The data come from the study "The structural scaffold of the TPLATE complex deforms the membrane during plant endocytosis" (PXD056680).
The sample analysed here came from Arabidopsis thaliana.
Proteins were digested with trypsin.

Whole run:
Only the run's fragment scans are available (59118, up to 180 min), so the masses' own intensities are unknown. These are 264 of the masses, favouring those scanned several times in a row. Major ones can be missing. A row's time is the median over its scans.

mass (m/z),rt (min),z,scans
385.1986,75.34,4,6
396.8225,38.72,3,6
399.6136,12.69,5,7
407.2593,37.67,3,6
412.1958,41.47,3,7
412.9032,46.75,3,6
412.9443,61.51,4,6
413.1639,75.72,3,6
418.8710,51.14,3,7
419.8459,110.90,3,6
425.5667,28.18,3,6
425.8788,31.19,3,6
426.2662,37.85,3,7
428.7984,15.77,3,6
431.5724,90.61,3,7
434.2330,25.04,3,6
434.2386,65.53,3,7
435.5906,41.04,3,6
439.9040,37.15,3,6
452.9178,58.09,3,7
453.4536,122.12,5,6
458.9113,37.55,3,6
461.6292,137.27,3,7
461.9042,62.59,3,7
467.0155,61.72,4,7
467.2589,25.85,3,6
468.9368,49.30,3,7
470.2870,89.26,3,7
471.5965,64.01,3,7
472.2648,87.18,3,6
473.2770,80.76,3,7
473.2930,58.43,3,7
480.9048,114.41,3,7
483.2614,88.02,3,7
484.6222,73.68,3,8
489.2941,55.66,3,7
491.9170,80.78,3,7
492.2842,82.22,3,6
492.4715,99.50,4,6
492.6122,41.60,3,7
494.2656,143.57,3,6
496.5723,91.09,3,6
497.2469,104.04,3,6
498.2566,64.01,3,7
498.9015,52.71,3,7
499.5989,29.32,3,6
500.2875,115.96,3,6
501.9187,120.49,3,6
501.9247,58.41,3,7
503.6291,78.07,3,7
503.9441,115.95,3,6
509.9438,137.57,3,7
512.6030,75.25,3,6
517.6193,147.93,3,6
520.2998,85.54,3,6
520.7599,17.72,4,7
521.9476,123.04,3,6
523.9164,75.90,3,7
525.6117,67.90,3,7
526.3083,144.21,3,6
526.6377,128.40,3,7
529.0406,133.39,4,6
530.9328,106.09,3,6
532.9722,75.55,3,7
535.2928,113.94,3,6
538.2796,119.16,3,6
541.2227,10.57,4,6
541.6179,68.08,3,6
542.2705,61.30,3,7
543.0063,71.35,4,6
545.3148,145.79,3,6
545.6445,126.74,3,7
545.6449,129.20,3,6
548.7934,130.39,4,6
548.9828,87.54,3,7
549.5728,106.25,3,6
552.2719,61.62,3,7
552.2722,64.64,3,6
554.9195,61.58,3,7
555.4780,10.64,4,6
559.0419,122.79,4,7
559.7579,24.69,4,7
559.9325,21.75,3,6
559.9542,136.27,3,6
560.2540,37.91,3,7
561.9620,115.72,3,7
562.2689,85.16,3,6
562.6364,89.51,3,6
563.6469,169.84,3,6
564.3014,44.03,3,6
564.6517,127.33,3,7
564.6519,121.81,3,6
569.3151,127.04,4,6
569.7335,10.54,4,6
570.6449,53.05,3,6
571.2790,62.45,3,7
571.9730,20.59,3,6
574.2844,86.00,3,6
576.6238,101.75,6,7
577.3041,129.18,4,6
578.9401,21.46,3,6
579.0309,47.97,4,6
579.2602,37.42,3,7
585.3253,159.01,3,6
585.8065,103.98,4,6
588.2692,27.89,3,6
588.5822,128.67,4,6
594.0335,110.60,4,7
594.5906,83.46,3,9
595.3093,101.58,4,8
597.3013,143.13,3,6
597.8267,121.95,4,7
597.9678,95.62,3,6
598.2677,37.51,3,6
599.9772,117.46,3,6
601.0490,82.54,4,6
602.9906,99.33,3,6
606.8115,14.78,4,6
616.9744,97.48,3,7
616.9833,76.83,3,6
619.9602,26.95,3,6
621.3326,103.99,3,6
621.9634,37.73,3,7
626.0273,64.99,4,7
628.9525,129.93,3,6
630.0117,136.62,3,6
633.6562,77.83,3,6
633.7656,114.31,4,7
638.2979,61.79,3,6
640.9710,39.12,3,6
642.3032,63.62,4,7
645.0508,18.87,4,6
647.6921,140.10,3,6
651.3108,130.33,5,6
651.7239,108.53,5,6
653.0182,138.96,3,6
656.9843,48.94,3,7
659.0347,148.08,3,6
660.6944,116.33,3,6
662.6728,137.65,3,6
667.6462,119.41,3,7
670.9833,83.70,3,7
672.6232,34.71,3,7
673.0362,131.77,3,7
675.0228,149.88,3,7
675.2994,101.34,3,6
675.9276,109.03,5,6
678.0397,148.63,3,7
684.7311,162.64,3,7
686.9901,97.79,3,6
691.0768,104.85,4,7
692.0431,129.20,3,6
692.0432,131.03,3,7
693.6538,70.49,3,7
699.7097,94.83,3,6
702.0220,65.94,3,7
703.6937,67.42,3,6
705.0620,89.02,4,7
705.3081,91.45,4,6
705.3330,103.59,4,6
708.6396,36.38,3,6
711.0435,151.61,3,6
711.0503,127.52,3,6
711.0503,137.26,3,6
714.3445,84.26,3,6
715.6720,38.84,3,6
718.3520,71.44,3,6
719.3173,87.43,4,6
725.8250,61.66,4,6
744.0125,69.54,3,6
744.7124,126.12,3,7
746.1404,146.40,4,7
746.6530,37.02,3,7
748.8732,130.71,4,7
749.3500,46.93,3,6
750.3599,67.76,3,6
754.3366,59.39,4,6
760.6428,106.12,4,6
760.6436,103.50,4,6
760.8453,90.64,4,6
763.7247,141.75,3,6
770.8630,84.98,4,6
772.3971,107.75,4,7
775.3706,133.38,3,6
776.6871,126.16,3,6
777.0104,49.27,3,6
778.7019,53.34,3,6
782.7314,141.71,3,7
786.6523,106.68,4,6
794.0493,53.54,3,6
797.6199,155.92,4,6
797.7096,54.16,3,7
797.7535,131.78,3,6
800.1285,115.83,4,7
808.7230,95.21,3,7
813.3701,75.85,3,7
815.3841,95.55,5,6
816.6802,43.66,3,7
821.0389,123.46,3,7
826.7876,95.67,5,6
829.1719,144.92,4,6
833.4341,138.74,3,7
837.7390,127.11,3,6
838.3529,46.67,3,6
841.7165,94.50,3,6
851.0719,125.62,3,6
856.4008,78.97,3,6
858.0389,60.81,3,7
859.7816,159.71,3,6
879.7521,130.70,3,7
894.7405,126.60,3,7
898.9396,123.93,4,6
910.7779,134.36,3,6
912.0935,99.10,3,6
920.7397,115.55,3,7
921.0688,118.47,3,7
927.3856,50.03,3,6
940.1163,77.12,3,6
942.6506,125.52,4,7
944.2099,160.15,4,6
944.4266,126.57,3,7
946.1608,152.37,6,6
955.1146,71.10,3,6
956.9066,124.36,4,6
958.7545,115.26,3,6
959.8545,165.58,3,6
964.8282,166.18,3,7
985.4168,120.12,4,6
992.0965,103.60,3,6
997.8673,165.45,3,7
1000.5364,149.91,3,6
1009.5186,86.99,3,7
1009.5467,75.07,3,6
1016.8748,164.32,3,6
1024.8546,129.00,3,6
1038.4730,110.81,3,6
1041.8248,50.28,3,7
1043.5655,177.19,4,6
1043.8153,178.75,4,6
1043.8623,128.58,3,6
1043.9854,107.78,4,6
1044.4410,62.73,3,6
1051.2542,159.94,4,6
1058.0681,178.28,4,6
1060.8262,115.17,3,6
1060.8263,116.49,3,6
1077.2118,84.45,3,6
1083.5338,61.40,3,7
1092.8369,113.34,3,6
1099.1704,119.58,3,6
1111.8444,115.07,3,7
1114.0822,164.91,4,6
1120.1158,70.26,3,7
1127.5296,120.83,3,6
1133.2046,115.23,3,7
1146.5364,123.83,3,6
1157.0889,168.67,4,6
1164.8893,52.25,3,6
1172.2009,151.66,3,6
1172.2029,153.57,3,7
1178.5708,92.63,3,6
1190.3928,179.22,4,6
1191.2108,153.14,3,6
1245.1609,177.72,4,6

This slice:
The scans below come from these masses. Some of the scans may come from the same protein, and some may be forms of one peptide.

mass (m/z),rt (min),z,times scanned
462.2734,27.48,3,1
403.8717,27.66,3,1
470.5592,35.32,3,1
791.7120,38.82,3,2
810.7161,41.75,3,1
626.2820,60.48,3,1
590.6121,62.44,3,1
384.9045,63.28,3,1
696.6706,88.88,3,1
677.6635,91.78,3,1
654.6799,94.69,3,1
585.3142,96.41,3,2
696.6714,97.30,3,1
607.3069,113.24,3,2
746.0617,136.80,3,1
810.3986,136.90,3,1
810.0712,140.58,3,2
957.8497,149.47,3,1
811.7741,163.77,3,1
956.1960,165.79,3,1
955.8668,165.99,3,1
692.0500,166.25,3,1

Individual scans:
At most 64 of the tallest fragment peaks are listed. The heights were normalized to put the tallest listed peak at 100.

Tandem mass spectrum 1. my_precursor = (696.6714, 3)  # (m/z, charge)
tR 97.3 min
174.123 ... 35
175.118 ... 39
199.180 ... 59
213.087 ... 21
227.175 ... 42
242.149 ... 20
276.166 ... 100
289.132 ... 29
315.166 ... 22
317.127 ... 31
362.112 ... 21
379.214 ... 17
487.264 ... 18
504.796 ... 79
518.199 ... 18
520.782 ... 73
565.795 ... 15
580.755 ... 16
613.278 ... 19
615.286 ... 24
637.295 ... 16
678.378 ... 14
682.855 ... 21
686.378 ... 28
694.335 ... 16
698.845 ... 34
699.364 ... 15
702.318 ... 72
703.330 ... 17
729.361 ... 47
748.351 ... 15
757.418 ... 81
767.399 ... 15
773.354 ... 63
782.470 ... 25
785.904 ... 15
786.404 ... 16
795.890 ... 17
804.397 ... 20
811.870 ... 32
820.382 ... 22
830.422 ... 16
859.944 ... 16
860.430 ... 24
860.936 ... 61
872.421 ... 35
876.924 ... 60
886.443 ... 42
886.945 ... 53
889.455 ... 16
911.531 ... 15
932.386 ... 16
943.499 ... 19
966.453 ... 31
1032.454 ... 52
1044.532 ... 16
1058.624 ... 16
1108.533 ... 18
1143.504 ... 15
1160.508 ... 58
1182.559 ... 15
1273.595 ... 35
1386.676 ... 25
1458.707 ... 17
Top candidate: [Carbamidomethyl]-VC[Carbamidomethyl]NSLALLQC[Carbamidomethyl]VASHSDTR
How sure: 0.80
From: Cell differentiation protein RCD1 homolog (At3g20800, A0A384KHS9), if the peptide is right
Assignments: 175.118 is y1 | 276.166 is y2 | 615.286 is y5 | 773.354 is y7 | 872.421 is y8 | 1032.454 is y9 | 1160.508 is y10 | 580.755 is y10++ | 1273.595 is y11 | 637.295 is y11++ | 729.361 is y13++ | 785.904 is y14++ | 886.443 is y16++ | 966.453 is y17++ | 317.127 is b2 | 518.199 is b4 | 702.318 is b6 | 1386.676 is b12 | 613.278 is b5-H2O | 289.132 is a2 | 315.166 is int NSL | 362.112 is int C[Carbamidomethyl]NS | 786.404 is y14++ iso1 | 886.945 is y16++ iso1

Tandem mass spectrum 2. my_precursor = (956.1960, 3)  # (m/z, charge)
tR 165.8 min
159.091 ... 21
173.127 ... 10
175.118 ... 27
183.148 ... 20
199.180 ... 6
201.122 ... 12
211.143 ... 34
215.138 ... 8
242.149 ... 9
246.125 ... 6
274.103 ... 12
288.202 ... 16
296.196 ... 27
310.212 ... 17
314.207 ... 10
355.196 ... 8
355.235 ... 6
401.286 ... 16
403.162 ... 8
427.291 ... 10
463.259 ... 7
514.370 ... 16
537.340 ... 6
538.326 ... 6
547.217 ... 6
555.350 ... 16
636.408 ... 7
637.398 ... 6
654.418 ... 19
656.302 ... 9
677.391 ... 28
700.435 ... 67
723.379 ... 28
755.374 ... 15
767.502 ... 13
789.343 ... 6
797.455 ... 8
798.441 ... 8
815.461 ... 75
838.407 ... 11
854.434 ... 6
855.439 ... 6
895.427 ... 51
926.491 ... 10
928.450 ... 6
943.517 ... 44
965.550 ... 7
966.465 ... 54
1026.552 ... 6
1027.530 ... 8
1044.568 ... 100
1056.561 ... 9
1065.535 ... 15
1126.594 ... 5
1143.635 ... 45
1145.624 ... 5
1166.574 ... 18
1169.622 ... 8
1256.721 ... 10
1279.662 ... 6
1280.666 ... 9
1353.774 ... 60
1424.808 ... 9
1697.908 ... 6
Top candidate: VTLLQVLEC[Carbamidomethyl]ITGDAPLVTQN[Deamidated]GEIIIR
How sure: 0.99
From: Serine/threonine-protein kinase RUNKEL (RUK, F4JY37)
Assignments: 175.118 is y1 | 288.202 is y2 | 401.286 is y3 | 514.370 is y4 | 700.435 is y6 | 815.461 is y7 | 943.517 is y8 | 1044.568 is y9 | 1143.635 is y10 | 1256.721 is y11 | 1353.774 is y12 | 677.391 is y12++ | 1424.808 is y13 | 1697.908 is y16 | 201.122 is b2 | 314.207 is b3 | 427.291 is b4 | 555.350 is b5 | 654.418 is b6 | 767.502 is b7 | 797.455 is y7-H2O | 798.441 is y7-NH3 | 926.491 is y8-NH3 | 463.259 is y8-H2O++ | 1026.552 is y9-H2O | 296.196 is b3-H2O | 537.340 is b5-H2O | 538.326 is b5-NH3 | 636.408 is b6-H2O | 173.127 is a2 | 183.148 is int PL-CO | 211.143 is int PL | 215.138 is int TL | 242.149 is int LQ | 274.103 is int TGD | 310.212 is int PLV | 355.235 is int LLQ | 403.162 is int LEC[Carbamidomethyl]

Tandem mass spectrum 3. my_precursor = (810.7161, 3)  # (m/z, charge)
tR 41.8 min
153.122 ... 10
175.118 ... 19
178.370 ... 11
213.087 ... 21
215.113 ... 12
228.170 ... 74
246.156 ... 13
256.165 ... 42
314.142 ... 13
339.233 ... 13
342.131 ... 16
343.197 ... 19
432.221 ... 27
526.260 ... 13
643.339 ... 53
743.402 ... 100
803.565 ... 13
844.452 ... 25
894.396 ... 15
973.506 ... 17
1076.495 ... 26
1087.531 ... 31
Top candidate: [Carbamidomethyl]-VVSSNVPDENSSANETPTLGEAR
How sure: 0.40
From: Serine/threonine-protein kinase RUNKEL (RUK, F4JY37), if the peptide is right
Assignments: 175.118 is y1 | 246.156 is y2 | 432.221 is y4 | 743.402 is y7 | 844.452 is y8 | 1087.531 is y10 | 894.396 is y17++ | 256.165 is b2 | 343.197 is b3 | 643.339 is b6 | 526.260 is b5-H2O | 228.170 is a2 | 213.087 is int PD | 342.131 is int PDE

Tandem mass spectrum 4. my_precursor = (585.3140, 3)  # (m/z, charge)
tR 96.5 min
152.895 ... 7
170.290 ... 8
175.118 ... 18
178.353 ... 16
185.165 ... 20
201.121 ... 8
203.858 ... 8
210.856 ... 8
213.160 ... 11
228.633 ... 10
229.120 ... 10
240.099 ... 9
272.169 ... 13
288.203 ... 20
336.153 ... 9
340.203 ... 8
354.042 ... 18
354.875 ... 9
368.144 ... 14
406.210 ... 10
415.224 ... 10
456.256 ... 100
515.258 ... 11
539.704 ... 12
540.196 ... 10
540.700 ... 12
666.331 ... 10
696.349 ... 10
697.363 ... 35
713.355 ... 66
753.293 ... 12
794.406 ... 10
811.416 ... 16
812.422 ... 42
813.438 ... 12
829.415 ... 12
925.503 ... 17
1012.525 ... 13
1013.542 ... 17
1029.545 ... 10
Top candidate: VLGNMVQSLVEQPSPR
How sure: 0.99
From: Cell differentiation protein RCD1 homolog (At3g20800, A0A384KHS9)
Assignments: 175.118 is y1 | 272.169 is y2 | 456.256 is y4 | 228.633 is y4++ | 713.355 is y6 | 812.422 is y7 | 925.503 is y8 | 1012.525 is y9 | 213.160 is b2 | 515.258 is b5 | 829.415 is b8 | 794.406 is y7-H2O | 811.416 is b8-H2O | 185.165 is a2 | 201.121 is int SL

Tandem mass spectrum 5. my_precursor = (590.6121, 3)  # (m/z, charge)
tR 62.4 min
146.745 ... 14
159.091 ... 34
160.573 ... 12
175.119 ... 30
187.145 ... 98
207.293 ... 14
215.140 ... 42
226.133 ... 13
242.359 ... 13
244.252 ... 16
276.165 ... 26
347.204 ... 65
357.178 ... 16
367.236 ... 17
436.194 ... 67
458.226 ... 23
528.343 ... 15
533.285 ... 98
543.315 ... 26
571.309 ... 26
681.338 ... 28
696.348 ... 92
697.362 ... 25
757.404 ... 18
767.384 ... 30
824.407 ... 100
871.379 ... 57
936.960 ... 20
Top candidate: TIENIC[Carbamidomethyl]SQGAYWATR
How sure: 0.99
From: Serine/threonine-protein kinase RUNKEL (RUK, F4JY37)
Assignments: 175.119 is y1 | 276.165 is y2 | 347.204 is y3 | 533.285 is y4 | 696.348 is y5 | 767.384 is y6 | 824.407 is y7 | 215.140 is b2 | 458.226 is b4 | 571.309 is b5 | 187.145 is a2 | 543.315 is a5 | 357.178 is int IEN | 159.091 is imm W

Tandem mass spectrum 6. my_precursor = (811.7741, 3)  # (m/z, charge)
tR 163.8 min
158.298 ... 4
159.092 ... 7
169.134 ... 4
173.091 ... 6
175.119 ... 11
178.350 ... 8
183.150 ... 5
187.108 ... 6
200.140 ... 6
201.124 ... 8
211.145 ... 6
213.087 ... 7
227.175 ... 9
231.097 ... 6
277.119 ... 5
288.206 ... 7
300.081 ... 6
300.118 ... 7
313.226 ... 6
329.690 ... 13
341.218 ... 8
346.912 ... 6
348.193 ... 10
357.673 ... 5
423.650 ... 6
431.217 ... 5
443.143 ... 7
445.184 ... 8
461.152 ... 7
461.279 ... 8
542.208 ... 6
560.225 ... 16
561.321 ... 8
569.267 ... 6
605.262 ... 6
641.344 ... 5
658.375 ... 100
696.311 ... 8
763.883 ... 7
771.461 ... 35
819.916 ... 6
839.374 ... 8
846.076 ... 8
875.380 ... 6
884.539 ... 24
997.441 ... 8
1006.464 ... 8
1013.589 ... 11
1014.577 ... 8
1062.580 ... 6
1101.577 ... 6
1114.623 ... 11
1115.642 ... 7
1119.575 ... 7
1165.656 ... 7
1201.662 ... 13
Top candidate: VDDTEVISFLLSTEIIPLC[Carbamidomethyl]LR
How sure: 0.99
From: Cell differentiation protein RCD1 homolog (At3g20800, A0A384KHS9)
Assignments: 175.119 is y1 | 288.206 is y2 | 561.321 is y4 | 658.375 is y5 | 329.690 is y5++ | 771.461 is y6 | 884.539 is y7 | 1013.589 is y8 | 1114.623 is y9 | 1201.662 is y10 | 560.225 is b5 | 1006.464 is b9 | 1119.575 is b10 | 431.217 is y3-NH3 | 641.344 is y5-NH3 | 1101.577 is y19-NH3++ | 542.208 is b5-H2O | 187.108 is a2 | 183.150 is int IP-CO | 201.124 is int IS | 211.145 is int IP | 213.087 is int TE-H2O | 227.175 is int LL | 231.097 is int TE | 348.193 is int ISF | 461.152 is int DDTE | 461.279 is int ISFL

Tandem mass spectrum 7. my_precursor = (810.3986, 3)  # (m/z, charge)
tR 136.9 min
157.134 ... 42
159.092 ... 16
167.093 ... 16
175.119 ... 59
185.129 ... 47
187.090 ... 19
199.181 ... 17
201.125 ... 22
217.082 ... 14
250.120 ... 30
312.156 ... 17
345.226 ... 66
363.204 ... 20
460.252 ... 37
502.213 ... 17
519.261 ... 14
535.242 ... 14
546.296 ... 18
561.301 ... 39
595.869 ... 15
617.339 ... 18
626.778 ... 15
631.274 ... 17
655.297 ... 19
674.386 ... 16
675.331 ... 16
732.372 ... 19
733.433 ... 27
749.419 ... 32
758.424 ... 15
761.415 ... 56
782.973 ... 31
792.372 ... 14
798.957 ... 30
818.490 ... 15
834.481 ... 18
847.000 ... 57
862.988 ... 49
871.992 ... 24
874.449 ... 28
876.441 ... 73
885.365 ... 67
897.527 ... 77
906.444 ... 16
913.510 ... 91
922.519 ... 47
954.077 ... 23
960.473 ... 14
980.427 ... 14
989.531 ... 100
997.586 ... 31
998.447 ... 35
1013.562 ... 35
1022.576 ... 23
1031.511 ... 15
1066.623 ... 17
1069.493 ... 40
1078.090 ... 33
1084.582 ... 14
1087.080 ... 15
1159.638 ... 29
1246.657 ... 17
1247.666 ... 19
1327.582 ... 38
Top candidate: HSTSIEDDLANSGILDSLTN[Deamidated]GLR
How sure: 0.99
From: Serine/threonine-protein kinase RUNKEL (RUK, F4JY37)
Assignments: 175.119 is y1 | 345.226 is y3 | 460.252 is y4 | 561.301 is y5 | 674.386 is y6 | 761.415 is y7 | 876.441 is y8 | 989.531 is y9 | 1159.638 is y11 | 1246.657 is y12 | 655.297 is b6 | 885.365 is b8 | 998.447 is b9 | 1069.493 is b10 | 535.242 is b10++ | 1327.582 is b13 | 980.427 is b9-H2O | 626.778 is b12-H2O++ | 1247.666 is y12 iso1

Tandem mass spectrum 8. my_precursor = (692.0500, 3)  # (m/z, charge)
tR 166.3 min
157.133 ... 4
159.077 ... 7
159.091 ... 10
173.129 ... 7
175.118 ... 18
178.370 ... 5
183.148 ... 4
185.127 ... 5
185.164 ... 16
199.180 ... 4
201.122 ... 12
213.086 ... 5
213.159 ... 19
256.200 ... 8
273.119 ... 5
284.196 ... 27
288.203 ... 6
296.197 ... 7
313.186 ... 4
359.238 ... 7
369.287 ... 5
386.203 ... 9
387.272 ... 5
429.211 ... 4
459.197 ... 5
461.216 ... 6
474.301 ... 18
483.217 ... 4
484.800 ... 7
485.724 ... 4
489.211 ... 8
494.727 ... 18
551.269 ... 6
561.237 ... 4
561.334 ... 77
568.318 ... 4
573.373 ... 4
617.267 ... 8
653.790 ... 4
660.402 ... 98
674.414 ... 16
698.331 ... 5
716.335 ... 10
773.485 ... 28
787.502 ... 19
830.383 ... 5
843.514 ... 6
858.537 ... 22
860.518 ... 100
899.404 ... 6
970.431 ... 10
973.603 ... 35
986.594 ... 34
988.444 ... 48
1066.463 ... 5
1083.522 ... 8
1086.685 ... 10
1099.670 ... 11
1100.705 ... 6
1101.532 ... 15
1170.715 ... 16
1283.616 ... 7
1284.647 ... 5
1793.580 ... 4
Top candidate: SASGWQVSNALISLVSSVLR
How sure: 0.99
From: Serine/threonine-protein kinase RUNKEL (RUK, F4JY37)
Assignments: 175.118 is y1 | 288.203 is y2 | 387.272 is y3 | 474.301 is y4 | 561.334 is y5 | 660.402 is y6 | 773.485 is y7 | 860.518 is y8 | 973.603 is y9 | 1086.685 is y10 | 159.077 is b2 | 489.211 is b5 | 617.267 is b6 | 716.335 is b7 | 988.444 is b10 | 1101.532 is b11 | 698.331 is b7-H2O | 899.404 is b9-H2O | 970.431 is b10-H2O | 1083.522 is b11-H2O | 461.216 is a5 | 157.133 is int AL-CO | 173.129 is int IS-CO | 185.127 is int AL | 185.164 is int LV-CO | 201.122 is int IS | 213.159 is int LV | 273.119 is int SNA | 386.203 is int SNAL | 429.211 is int QVSN | 459.197 is int SGWQ | 159.091 is imm W

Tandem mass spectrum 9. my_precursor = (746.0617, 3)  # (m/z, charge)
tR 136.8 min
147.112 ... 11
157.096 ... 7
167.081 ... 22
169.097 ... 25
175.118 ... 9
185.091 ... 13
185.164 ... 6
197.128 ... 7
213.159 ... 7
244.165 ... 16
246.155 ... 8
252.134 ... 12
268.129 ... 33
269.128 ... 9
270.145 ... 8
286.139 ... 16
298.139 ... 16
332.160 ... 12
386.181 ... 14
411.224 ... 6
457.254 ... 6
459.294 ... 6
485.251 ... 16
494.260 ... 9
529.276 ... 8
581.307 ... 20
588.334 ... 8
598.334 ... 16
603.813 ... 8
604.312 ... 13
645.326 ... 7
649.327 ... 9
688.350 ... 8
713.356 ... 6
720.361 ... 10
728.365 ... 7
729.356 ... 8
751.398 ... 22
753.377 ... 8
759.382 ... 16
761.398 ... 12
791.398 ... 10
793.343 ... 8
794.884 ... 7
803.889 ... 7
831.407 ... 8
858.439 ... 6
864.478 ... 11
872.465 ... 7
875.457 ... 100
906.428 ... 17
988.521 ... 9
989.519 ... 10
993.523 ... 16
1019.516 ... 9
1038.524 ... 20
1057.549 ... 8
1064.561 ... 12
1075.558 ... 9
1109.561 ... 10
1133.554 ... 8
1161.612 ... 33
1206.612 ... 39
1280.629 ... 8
Top candidate: FTHVLYNLSPAELYEQAIK
How sure: 0.99
From: Phosphoenolpyruvate carboxykinase (ATP) 1 (PCK1, Q9T074)
Assignments: 147.112 is y1 | 459.294 is y4 | 588.334 is y5 | 751.398 is y6 | 864.478 is y7 | 993.523 is y8 | 1064.561 is y9 | 1161.612 is y10 | 581.307 is y10++ | 386.181 is b3 | 485.251 is b4 | 598.334 is b5 | 761.398 is b6 | 988.521 is b8 | 1075.558 is b9 | 1057.549 is b9-H2O | 529.276 is b9-H2O++ | 457.254 is a4 | 298.139 is int PAE | 411.224 is int PAEL | 989.519 is b8 iso1

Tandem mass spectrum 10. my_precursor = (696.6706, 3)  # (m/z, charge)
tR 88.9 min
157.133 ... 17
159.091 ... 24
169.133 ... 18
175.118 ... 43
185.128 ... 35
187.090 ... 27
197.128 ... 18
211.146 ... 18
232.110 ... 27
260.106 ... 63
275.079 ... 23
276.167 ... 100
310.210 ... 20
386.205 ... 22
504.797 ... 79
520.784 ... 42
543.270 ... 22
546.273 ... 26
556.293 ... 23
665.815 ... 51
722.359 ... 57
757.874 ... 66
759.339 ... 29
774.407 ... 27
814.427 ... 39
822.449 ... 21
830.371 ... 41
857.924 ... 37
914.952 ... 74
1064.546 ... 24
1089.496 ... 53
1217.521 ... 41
Top candidate: VC[Carbamidomethyl]NSLALLQC[Carbamidomethyl]VASH[Carbamidomethyl]SDTR
How sure: 0.65
Could also be: VC[Carbamidomethyl]NSLALLQC[Carbamidomethyl]VASHSD[Carbamidomethyl]TR, probability 0.10
Positional isomers that this scan does not fully resolve.
From: Cell differentiation protein RCD1 homolog (At3g20800, A0A384KHS9), if the peptide is right
Assignments (top candidate): 175.118 is y1 | 276.167 is y2 | 759.339 is y6 | 830.371 is y7 | 1089.496 is y9 | 1217.521 is y10 | 665.815 is y11++ | 722.359 is y12++ | 757.874 is y13++ | 814.427 is y14++ | 857.924 is y15++ | 914.952 is y16++ | 260.106 is b2 | 232.110 is a2 | 157.133 is int LA-CO | 185.128 is int LA | 275.079 is int C[Carbamidomethyl]N | 386.205 is int NSLA

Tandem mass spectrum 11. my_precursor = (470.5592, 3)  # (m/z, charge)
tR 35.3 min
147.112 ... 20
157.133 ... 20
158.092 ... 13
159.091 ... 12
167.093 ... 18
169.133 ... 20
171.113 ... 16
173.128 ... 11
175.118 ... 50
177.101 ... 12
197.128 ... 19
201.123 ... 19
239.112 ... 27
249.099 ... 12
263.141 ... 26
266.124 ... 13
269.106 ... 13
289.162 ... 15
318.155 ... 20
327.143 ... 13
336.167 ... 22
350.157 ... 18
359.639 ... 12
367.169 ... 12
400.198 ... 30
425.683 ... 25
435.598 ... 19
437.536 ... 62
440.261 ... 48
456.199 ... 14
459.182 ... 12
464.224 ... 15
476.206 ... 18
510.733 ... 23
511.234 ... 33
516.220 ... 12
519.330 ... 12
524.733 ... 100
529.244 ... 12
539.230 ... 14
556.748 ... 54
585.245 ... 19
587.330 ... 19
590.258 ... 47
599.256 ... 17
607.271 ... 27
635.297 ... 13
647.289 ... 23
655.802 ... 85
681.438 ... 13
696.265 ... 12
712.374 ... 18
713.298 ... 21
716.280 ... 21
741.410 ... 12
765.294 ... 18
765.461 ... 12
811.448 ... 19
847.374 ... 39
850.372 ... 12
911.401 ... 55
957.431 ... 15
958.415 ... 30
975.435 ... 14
Top candidate: VPTHQGGGFEHML
How sure: 0.99
From: Cell differentiation protein RCD1 homolog (At3g20800, A0A384KHS9)
Assignments: 263.141 is y2 | 400.198 is y3 | 529.244 is y4 | 367.169 is y6++ | 847.374 is y8 | 975.435 is y9 | 556.748 is y10++ | 607.271 is y11++ | 655.802 is y12++ | 437.536 is y12+++ | 197.128 is b2 | 511.234 is y4-H2O | 957.431 is y9-H2O | 958.415 is y9-NH3 | 647.289 is y12-NH3++ | 169.133 is a2 | 318.155 is int PTH-H2O | 336.167 is int PTH | 464.224 is int PTHQ

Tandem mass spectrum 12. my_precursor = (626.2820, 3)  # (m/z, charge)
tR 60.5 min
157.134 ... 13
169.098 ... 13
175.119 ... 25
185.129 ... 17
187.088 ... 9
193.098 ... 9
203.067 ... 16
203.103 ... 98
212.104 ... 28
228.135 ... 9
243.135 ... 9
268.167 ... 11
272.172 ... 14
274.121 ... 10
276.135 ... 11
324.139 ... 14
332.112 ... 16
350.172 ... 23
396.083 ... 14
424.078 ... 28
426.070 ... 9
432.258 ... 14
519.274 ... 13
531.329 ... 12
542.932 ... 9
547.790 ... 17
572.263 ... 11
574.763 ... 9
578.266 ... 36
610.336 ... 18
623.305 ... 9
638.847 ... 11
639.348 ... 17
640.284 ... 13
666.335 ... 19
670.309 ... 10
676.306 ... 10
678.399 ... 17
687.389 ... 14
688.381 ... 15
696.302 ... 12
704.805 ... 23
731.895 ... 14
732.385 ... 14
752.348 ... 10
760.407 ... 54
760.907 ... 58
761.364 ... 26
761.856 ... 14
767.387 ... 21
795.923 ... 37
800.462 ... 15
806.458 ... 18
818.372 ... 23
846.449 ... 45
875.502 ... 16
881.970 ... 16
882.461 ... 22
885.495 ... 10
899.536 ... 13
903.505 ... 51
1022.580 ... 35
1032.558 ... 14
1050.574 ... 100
Top candidate: GSPNIEMDEHTFMVNR
How sure: 0.90
From: Phosphoenolpyruvate carboxykinase (ATP) 1 (PCK1, Q9T074)
Assignments: 175.119 is y1 | 519.274 is y4 | 666.335 is y5 | 767.387 is y6 | 574.763 is y9++ | 640.284 is y10++ | 704.805 is y11++ | 818.372 is y13++ | 578.266 is y14+++ | 752.348 is y12-H2O++

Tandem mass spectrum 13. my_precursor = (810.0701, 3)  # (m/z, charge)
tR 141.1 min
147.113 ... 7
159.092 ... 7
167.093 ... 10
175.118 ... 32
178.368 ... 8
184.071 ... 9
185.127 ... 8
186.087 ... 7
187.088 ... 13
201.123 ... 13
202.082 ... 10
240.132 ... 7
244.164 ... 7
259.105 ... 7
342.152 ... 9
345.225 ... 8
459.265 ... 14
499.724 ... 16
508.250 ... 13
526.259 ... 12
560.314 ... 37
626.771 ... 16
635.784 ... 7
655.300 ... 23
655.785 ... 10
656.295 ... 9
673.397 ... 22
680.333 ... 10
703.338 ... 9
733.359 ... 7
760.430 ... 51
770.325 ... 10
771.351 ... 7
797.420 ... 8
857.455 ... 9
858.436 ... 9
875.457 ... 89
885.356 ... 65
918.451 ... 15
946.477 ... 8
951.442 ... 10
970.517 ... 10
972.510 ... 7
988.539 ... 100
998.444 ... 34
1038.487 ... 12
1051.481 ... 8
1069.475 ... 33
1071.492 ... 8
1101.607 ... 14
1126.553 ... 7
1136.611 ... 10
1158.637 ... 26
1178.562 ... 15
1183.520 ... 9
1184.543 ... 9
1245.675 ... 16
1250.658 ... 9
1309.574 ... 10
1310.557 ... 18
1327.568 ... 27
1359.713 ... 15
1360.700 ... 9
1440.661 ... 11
Compared with scan 7, the neutral mass is about 0.99 Da lighter. Shared peaks include scan 7's b6, b8, b9, b10, b13, y1 and y3. Moved by the same mass: scan 7's y4 to 459.265, y5 to 560.314, y6 to 673.397, y7 to 760.430, y8 to 875.457.
Top candidate: HSTSIEDDLANSGILDSLTNGLR
How sure: 0.99
From: Serine/threonine-protein kinase RUNKEL (RUK, F4JY37)
Assignments: 175.118 is y1 | 345.225 is y3 | 459.265 is y4 | 560.314 is y5 | 673.397 is y6 | 760.430 is y7 | 875.457 is y8 | 988.539 is y9 | 1101.607 is y10 | 1158.637 is y11 | 1245.675 is y12 | 1359.713 is y13 | 526.259 is b5 | 655.300 is b6 | 770.325 is b7 | 885.356 is b8 | 998.444 is b9 | 499.724 is b9++ | 1069.475 is b10 | 1183.520 is b11 | 635.784 is b12++ | 1327.568 is b13 | 1440.661 is b14 | 857.455 is y8-H2O | 858.436 is y8-NH3 | 970.517 is y9-H2O | 508.250 is b5-H2O | 1051.481 is b10-H2O | 626.771 is b12-H2O++ | 1309.574 is b13-H2O | 1310.557 is b13-NH3 | 655.785 is b13-NH3++ | 184.071 is int NS-H2O | 185.127 is int LA | 186.087 is int AN | 201.123 is int SI | 202.082 is int NS | 259.105 is int NSG

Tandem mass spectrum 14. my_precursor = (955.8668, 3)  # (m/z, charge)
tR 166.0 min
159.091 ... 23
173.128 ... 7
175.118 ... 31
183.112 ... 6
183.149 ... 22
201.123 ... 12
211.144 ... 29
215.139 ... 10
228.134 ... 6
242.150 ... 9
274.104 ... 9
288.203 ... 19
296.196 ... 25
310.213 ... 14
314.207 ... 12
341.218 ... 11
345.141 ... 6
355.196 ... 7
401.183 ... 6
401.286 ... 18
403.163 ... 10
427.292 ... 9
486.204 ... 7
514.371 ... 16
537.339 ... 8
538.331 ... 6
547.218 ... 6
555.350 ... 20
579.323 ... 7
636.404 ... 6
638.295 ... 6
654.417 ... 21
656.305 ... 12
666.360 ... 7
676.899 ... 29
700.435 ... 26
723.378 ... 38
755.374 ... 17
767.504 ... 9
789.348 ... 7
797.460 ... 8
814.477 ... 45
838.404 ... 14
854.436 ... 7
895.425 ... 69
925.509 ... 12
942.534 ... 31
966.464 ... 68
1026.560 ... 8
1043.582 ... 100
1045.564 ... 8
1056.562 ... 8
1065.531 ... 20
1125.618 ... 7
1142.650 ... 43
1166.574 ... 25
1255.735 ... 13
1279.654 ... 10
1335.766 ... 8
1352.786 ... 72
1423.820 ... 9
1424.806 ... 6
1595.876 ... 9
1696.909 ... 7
Compared with scan 2, this peptide measures about 0.99 Da lighter. The peaks in common include scan 2's b5, b6, b7, y1, y2, y3, y4 and y6. Moved by the same mass: scan 2's y7 to 814.477, y8 to 942.534, y9 to 1043.582, y10 to 1142.650, y11 to 1255.735.
Top candidate: VTLLQVLEC[Carbamidomethyl]ITGDAPLVTQNGEIIIR
How sure: 0.99
From: Serine/threonine-protein kinase RUNKEL (RUK, F4JY37)
Assignments: 175.118 is y1 | 288.203 is y2 | 401.286 is y3 | 514.371 is y4 | 700.435 is y6 | 814.477 is y7 | 942.534 is y8 | 1043.582 is y9 | 1142.650 is y10 | 1255.735 is y11 | 1352.786 is y12 | 676.899 is y12++ | 1423.820 is y13 | 1595.876 is y15 | 1696.909 is y16 | 201.123 is b2 | 314.207 is b3 | 427.292 is b4 | 555.350 is b5 | 654.417 is b6 | 767.504 is b7 | 925.509 is y8-NH3 | 1026.560 is y9-NH3 | 1125.618 is y10-NH3 | 1335.766 is y12-NH3 | 183.112 is b2-H2O | 296.196 is b3-H2O | 537.339 is b5-H2O | 636.404 is b6-H2O | 173.128 is a2 | 183.149 is int PL-CO | 211.144 is int PL | 215.139 is int TL | 228.134 is int QV | 242.150 is int LQ | 274.104 is int TGD | 310.213 is int PLV | 341.218 is int LQV | 345.141 is int TGDA | 403.163 is int LEC[Carbamidomethyl]

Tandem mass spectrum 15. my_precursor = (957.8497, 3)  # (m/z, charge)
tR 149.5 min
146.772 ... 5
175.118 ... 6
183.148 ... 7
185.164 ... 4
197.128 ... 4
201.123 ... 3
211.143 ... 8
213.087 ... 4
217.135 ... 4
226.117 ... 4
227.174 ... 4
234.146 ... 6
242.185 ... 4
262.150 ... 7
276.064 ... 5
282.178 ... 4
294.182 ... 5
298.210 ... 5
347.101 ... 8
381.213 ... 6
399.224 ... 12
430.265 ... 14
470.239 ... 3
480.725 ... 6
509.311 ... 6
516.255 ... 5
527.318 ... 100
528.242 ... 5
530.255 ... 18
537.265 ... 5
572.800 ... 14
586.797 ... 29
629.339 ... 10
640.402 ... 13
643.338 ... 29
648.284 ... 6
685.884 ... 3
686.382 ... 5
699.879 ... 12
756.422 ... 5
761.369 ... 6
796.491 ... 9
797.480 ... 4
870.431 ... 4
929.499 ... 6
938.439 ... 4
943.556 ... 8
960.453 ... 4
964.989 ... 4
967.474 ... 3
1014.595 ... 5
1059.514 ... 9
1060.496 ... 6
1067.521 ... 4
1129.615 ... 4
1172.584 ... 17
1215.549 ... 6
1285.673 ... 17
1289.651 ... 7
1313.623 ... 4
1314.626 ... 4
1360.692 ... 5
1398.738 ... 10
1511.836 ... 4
Top candidate: IPC[Carbamidomethyl]VGPHPTNVILLAC[Carbamidomethyl]DAFGVLPPVSK
How sure: 0.99
From: Phosphoenolpyruvate carboxykinase (ATP) 1 (PCK1, Q9T074)
Assignments: 234.146 is y2 | 430.265 is y4 | 527.318 is y5 | 640.402 is y6 | 796.491 is y8 | 943.556 is y9 | 1014.595 is y10 | 1129.615 is y11 | 1289.651 is y12 | 1360.692 is y13 | 211.143 is b2 | 470.239 is b4 | 761.369 is b7 | 537.265 is b10++ | 1172.584 is b11 | 586.797 is b11++ | 1285.673 is b12 | 643.338 is b12++ | 699.879 is b13++ | 1511.836 is b14 | 756.422 is b14++ | 964.989 is b18++ | 509.311 is y5-H2O | 183.148 is a2 | 197.128 is int PV | 227.174 is int IL | 276.064 is int C[Carbamidomethyl]D | 294.182 is int PPV | 298.210 is int LLA | 347.101 is int AC[Carbamidomethyl]D | 381.213 is int PPVS

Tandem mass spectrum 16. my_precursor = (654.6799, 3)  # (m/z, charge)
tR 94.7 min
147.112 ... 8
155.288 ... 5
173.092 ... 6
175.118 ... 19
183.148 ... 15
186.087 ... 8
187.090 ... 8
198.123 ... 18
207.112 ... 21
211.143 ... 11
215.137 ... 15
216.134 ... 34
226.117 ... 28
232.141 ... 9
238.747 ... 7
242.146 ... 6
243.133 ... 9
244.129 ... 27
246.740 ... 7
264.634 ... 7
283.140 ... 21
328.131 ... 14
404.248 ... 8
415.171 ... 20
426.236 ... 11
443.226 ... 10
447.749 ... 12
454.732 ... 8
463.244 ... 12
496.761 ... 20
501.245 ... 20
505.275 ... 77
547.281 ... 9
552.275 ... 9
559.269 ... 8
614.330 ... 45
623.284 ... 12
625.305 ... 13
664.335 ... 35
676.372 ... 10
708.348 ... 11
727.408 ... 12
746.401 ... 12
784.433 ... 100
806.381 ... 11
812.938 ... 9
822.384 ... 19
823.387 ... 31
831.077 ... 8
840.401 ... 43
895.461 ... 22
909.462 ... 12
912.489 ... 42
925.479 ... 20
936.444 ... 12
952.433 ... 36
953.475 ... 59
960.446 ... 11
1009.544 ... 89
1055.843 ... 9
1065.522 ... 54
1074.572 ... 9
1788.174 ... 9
Top candidate: YNHPLTNLPQGIIYYR
How sure: 0.99
From: Zinc finger CCCH domain-containing protein 26 (ZFN2, O48772)
Assignments: 175.118 is y1 | 501.245 is y3 | 614.330 is y4 | 727.408 is y5 | 784.433 is y6 | 912.489 is y7 | 1009.544 is y8 | 505.275 is y8++ | 415.171 is b3 | 625.305 is b5 | 840.401 is b7 | 953.475 is b8 | 895.461 is y7-NH3 | 496.761 is y8-NH3++ | 708.348 is b6-H2O | 822.384 is b7-H2O | 936.444 is b8-NH3 | 183.148 is int PL-CO | 186.087 is int QG | 198.123 is int PQ-CO | 211.143 is int PL | 215.137 is int LT | 226.117 is int PQ | 283.140 is int PQG | 426.236 is int PLTN

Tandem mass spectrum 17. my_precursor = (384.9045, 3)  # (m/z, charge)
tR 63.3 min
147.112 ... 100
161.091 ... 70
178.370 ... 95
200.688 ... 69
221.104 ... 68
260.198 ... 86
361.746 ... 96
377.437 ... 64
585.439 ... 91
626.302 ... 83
Top candidate: STELHLLVLK
How sure: 0.85
From: Serine/threonine-protein kinase RUNKEL (RUK, F4JY37)
Assignments: 147.112 is y1 | 260.198 is y2 | 585.439 is y5 | 361.746 is y6++ | 161.091 is a2

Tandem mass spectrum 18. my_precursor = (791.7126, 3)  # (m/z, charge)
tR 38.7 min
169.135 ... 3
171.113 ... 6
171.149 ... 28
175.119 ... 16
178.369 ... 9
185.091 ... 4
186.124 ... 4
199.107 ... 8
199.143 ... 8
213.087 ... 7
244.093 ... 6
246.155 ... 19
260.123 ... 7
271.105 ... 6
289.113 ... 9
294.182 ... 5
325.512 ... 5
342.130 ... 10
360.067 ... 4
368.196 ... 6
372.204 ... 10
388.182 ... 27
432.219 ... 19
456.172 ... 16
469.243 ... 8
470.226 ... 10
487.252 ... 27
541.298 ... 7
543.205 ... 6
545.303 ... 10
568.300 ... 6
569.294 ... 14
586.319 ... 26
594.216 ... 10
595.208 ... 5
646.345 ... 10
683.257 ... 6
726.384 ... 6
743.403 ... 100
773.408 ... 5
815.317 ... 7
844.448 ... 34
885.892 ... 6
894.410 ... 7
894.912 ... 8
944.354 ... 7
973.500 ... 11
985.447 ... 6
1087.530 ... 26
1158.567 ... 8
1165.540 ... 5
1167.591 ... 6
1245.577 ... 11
Top candidate: VVSSNVPDENSSANETPTLGEAR
How sure: 0.99
From: Serine/threonine-protein kinase RUNKEL (RUK, F4JY37)
Assignments: 175.119 is y1 | 246.155 is y2 | 432.219 is y4 | 545.303 is y5 | 646.345 is y6 | 743.403 is y7 | 372.204 is y7++ | 844.448 is y8 | 973.500 is y9 | 1087.530 is y10 | 1158.567 is y11 | 894.410 is y17++ | 199.143 is b2 | 487.252 is b5 | 586.319 is b6 | 726.384 is y7-NH3 | 885.892 is y17-NH3++ | 469.243 is b5-H2O | 470.226 is b5-NH3 | 568.300 is b6-H2O | 569.294 is b6-NH3 | 171.149 is a2 | 171.113 is int LG | 185.091 is int PD-CO | 199.107 is int TP | 213.087 is int PD | 244.093 is int EN | 271.105 is int SSN-H2O | 289.113 is int SSN | 342.130 is int PDE | 388.182 is int VSSN | 456.172 is int PDEN | 543.205 is int PDENS | 894.912 is y17++ iso1

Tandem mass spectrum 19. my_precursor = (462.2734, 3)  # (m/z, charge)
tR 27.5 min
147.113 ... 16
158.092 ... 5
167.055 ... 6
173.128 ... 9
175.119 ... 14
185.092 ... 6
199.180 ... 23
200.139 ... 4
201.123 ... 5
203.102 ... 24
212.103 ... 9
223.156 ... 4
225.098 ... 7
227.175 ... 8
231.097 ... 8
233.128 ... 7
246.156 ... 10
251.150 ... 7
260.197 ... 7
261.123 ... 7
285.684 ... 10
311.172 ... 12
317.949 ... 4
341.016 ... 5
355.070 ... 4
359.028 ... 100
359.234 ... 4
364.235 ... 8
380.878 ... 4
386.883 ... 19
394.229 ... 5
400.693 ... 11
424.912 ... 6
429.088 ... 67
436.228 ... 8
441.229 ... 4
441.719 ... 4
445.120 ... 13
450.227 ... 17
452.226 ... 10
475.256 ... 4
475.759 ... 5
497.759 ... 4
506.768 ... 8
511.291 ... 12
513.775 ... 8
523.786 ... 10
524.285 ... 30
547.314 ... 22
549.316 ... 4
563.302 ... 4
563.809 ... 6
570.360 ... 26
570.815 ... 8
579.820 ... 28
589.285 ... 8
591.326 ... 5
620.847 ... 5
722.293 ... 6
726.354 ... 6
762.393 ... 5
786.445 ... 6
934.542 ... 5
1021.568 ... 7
Top candidate: ILHSLNHPNVLK
How sure: 0.90
From: Serine/threonine-protein kinase RUNKEL (RUK, F4JY37)
Assignments: 147.113 is y1 | 260.197 is y2 | 570.360 is y5 | 285.684 is y5++ | 934.542 is y8 | 1021.568 is y9 | 511.291 is y9++ | 579.820 is y10++ | 386.883 is y10+++ | 227.175 is b2 | 364.235 is b3 | 513.775 is b9++ | 563.302 is b10++ | 570.815 is y10-H2O++ | 199.180 is a2 | 311.172 is int PNV | 452.226 is int HSLN | 563.809 is b10++ iso1

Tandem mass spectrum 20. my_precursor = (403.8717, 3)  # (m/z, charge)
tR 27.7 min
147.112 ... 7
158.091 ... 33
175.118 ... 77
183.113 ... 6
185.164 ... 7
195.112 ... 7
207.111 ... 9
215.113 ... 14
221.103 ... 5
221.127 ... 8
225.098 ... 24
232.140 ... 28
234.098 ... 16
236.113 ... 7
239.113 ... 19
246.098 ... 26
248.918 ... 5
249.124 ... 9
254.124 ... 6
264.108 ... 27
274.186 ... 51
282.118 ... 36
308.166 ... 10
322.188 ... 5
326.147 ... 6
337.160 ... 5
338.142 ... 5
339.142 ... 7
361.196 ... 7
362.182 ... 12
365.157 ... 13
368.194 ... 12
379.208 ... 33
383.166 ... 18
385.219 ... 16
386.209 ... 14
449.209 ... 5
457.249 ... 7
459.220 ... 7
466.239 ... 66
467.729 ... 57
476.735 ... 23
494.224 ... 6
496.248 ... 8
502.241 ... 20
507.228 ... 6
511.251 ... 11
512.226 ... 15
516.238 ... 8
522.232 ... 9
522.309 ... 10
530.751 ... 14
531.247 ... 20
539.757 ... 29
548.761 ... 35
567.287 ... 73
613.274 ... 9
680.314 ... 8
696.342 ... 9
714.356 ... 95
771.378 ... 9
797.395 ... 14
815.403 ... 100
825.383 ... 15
Top candidate: IGSHTFTSFGR
How sure: 0.99
From: Serine/threonine-protein kinase RUNKEL (RUK, F4JY37)
Assignments: 175.118 is y1 | 232.140 is y2 | 379.208 is y3 | 466.239 is y4 | 567.287 is y5 | 714.356 is y6 | 815.403 is y7 | 476.735 is y8++ | 548.761 is y10++ | 496.248 is b5 | 158.091 is y1-NH3 | 215.113 is y2-NH3 | 361.196 is y3-H2O | 362.182 is y3-NH3 | 449.209 is y4-NH3 | 696.342 is y6-H2O | 797.395 is y7-H2O | 467.729 is y8-H2O++ | 539.757 is y10-H2O++ | 221.103 is int HT-H2O | 221.127 is int TF-CO | 225.098 is int SH | 239.113 is int HT | 249.124 is int TF | 264.108 is int GSH-H2O | 282.118 is int GSH | 326.147 is int SHT | 383.166 is int GSHT

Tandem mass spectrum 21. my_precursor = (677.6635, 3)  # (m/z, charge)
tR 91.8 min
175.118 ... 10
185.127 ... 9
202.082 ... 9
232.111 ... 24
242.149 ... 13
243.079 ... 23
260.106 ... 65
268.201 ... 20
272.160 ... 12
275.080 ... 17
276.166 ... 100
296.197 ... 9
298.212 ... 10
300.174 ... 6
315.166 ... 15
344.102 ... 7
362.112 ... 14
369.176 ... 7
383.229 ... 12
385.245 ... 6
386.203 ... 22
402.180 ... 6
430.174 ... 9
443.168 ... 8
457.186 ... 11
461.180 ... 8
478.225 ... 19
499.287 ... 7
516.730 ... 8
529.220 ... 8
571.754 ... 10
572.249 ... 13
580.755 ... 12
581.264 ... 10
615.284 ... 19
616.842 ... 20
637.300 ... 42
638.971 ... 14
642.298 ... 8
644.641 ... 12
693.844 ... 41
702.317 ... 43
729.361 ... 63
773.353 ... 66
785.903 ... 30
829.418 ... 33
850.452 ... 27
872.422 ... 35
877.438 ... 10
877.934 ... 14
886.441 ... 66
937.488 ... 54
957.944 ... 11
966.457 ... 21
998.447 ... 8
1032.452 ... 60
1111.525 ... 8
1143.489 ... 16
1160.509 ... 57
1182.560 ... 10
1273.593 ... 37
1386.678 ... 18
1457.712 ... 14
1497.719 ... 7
Top candidate: VC[Carbamidomethyl]NSLALLQC[Carbamidomethyl]VASHSDTR
How sure: 0.99
From: Cell differentiation protein RCD1 homolog (At3g20800, A0A384KHS9)
Assignments: 175.118 is y1 | 276.166 is y2 | 478.225 is y4 | 615.284 is y5 | 702.317 is y6 | 773.353 is y7 | 872.422 is y8 | 1032.452 is y9 | 516.730 is y9++ | 1160.509 is y10 | 580.755 is y10++ | 1273.593 is y11 | 637.300 is y11++ | 1386.678 is y12 | 693.844 is y12++ | 1457.712 is y13 | 729.361 is y13++ | 785.903 is y14++ | 829.418 is y15++ | 886.441 is y16++ | 966.457 is y17++ | 644.641 is y17+++ | 260.106 is b2 | 461.180 is b4 | 1143.489 is y10-NH3 | 571.754 is y10-H2O++ | 572.249 is y10-NH3++ | 877.438 is y16-H2O++ | 877.934 is y16-NH3++ | 957.944 is y17-NH3++ | 443.168 is b4-H2O | 232.111 is a2 | 185.127 is int LA | 202.082 is int NS | 242.149 is int LQ | 272.160 is int SLA | 275.080 is int C[Carbamidomethyl]N | 298.212 is int LAL | 315.166 is int NSL | 344.102 is int C[Carbamidomethyl]NS-H2O | 362.112 is int C[Carbamidomethyl]NS | 385.245 is int SLAL | 386.203 is int NSLA | 402.180 is int LQC[Carbamidomethyl]

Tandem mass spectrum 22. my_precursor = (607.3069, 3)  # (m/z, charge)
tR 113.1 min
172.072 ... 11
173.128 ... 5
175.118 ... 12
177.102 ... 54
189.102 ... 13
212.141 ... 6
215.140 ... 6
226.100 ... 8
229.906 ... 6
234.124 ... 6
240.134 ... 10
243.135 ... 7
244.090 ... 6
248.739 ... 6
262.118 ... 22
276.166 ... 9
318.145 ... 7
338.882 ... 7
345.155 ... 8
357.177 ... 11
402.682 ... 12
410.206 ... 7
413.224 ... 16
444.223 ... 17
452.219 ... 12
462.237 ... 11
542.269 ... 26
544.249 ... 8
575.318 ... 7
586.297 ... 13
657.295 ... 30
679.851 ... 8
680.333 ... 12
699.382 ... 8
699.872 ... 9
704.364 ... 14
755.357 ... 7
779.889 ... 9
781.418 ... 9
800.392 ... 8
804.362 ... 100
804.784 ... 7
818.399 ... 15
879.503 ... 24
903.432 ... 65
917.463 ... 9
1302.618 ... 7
Top candidate: [Carbamidomethyl]-FGTVLENVVFDEHTR
How sure: 0.75
From: Phosphoenolpyruvate carboxykinase (ATP) 1 (PCK1, Q9T074) (or a close relative), if the peptide is right
Assignments: 175.118 is y1 | 276.166 is y2 | 413.224 is y3 | 542.269 is y4 | 657.295 is y5 | 804.362 is y6 | 402.682 is y6++ | 903.432 is y7 | 452.219 is y7++ | 779.889 is y13++ | 262.118 is b2 | 462.237 is b4 | 575.318 is b5 | 704.364 is b6 | 818.399 is b7 | 917.463 is b8 | 345.155 is b3-H2O | 444.223 is b4-H2O | 800.392 is b7-H2O | 177.102 is a1 | 234.124 is a2 | 215.140 is int LE-CO | 243.135 is int LE | 244.090 is int EN | 357.177 is int LEN

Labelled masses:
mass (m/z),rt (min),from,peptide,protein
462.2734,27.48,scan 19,ILHSLNHPNVLK,RUK
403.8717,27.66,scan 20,IGSHTFTSFGR,RUK
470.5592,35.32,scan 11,VPTHQGGGFEHML,Cell differentiation protein RCD1 homolog (A0A384KHS9)
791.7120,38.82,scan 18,VVSSNVPDENSSANETPTLGEAR,RUK
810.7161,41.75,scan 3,[Carbamidomethyl]-VVSSNVPDENSSANETPTLGEAR (only a guess),"RUK, if the peptide is right"
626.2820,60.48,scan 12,GSPNIEMDEHTFMVNR,PCK1
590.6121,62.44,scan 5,TIENIC[Carbamidomethyl]SQGAYWATR,RUK
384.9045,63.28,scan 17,STELHLLVLK,RUK
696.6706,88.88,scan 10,VC[Carbamidomethyl]NSLALLQC[Carbamidomethyl]VASH[Carbamidomethyl]SDTR (uncertain),"Cell differentiation protein RCD1 homolog (A0A384KHS9), if the peptide is right"
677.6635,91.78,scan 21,VC[Carbamidomethyl]NSLALLQC[Carbamidomethyl]VASHSDTR,Cell differentiation protein RCD1 homolog (A0A384KHS9)
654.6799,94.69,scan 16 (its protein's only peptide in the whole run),YNHPLTNLPQGIIYYR,ZFN2 (rests on one peptide)
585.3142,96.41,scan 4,VLGNMVQSLVEQPSPR,Cell differentiation protein RCD1 homolog (A0A384KHS9)
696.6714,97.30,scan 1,[Carbamidomethyl]-VC[Carbamidomethyl]NSLALLQC[Carbamidomethyl]VASHSDTR (uncertain),"Cell differentiation protein RCD1 homolog (A0A384KHS9), if the peptide is right"
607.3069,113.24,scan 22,[Carbamidomethyl]-FGTVLENVVFDEHTR (uncertain),"PCK1 (or a close relative), if the peptide is right"
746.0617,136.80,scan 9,FTHVLYNLSPAELYEQAIK,PCK1
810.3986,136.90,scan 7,HSTSIEDDLANSGILDSLTN[Deamidated]GLR,RUK
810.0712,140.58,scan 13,HSTSIEDDLANSGILDSLTNGLR,RUK
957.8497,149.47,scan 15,IPC[Carbamidomethyl]VGPHPTNVILLAC[Carbamidomethyl]DAFGVLPPVSK,PCK1
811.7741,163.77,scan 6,VDDTEVISFLLSTEIIPLC[Carbamidomethyl]LR,Cell differentiation protein RCD1 homolog (A0A384KHS9)
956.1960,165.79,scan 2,VTLLQVLEC[Carbamidomethyl]ITGDAPLVTQN[Deamidated]GEIIIR,RUK
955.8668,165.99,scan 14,VTLLQVLEC[Carbamidomethyl]ITGDAPLVTQNGEIIIR,RUK
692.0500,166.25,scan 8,SASGWQVSNALISLVSSVLR,RUK

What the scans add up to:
- Scans 2, 5, 7, 8, 13, 14, 17, 18, 19 and 20: 8 peptides of Serine/threonine-protein kinase RUNKEL (RUK, F4JY37). These scans cover residues 49-60, 438-460, 630-652, 694-713, 727-741, 819-829, 996-1021 and 1296-1305 of its 1366 residues. Scan 3 may belong here too.
- Scans 4, 6, 11 and 21: 4 peptides of Cell differentiation protein RCD1 homolog (At3g20800, A0A384KHS9). These scans cover residues 106-123, 165-185, 228-243 and 304-316 of its 316 residues. Scans 1 and 10 may belong here too.
- Scans 9, 12 and 15: 3 peptides of Phosphoenolpyruvate carboxykinase (ATP) 1 (PCK1, Q9T074). These scans cover residues 148-166, 211-226 and 468-494 of its 671 residues. Scan 22 may belong here too.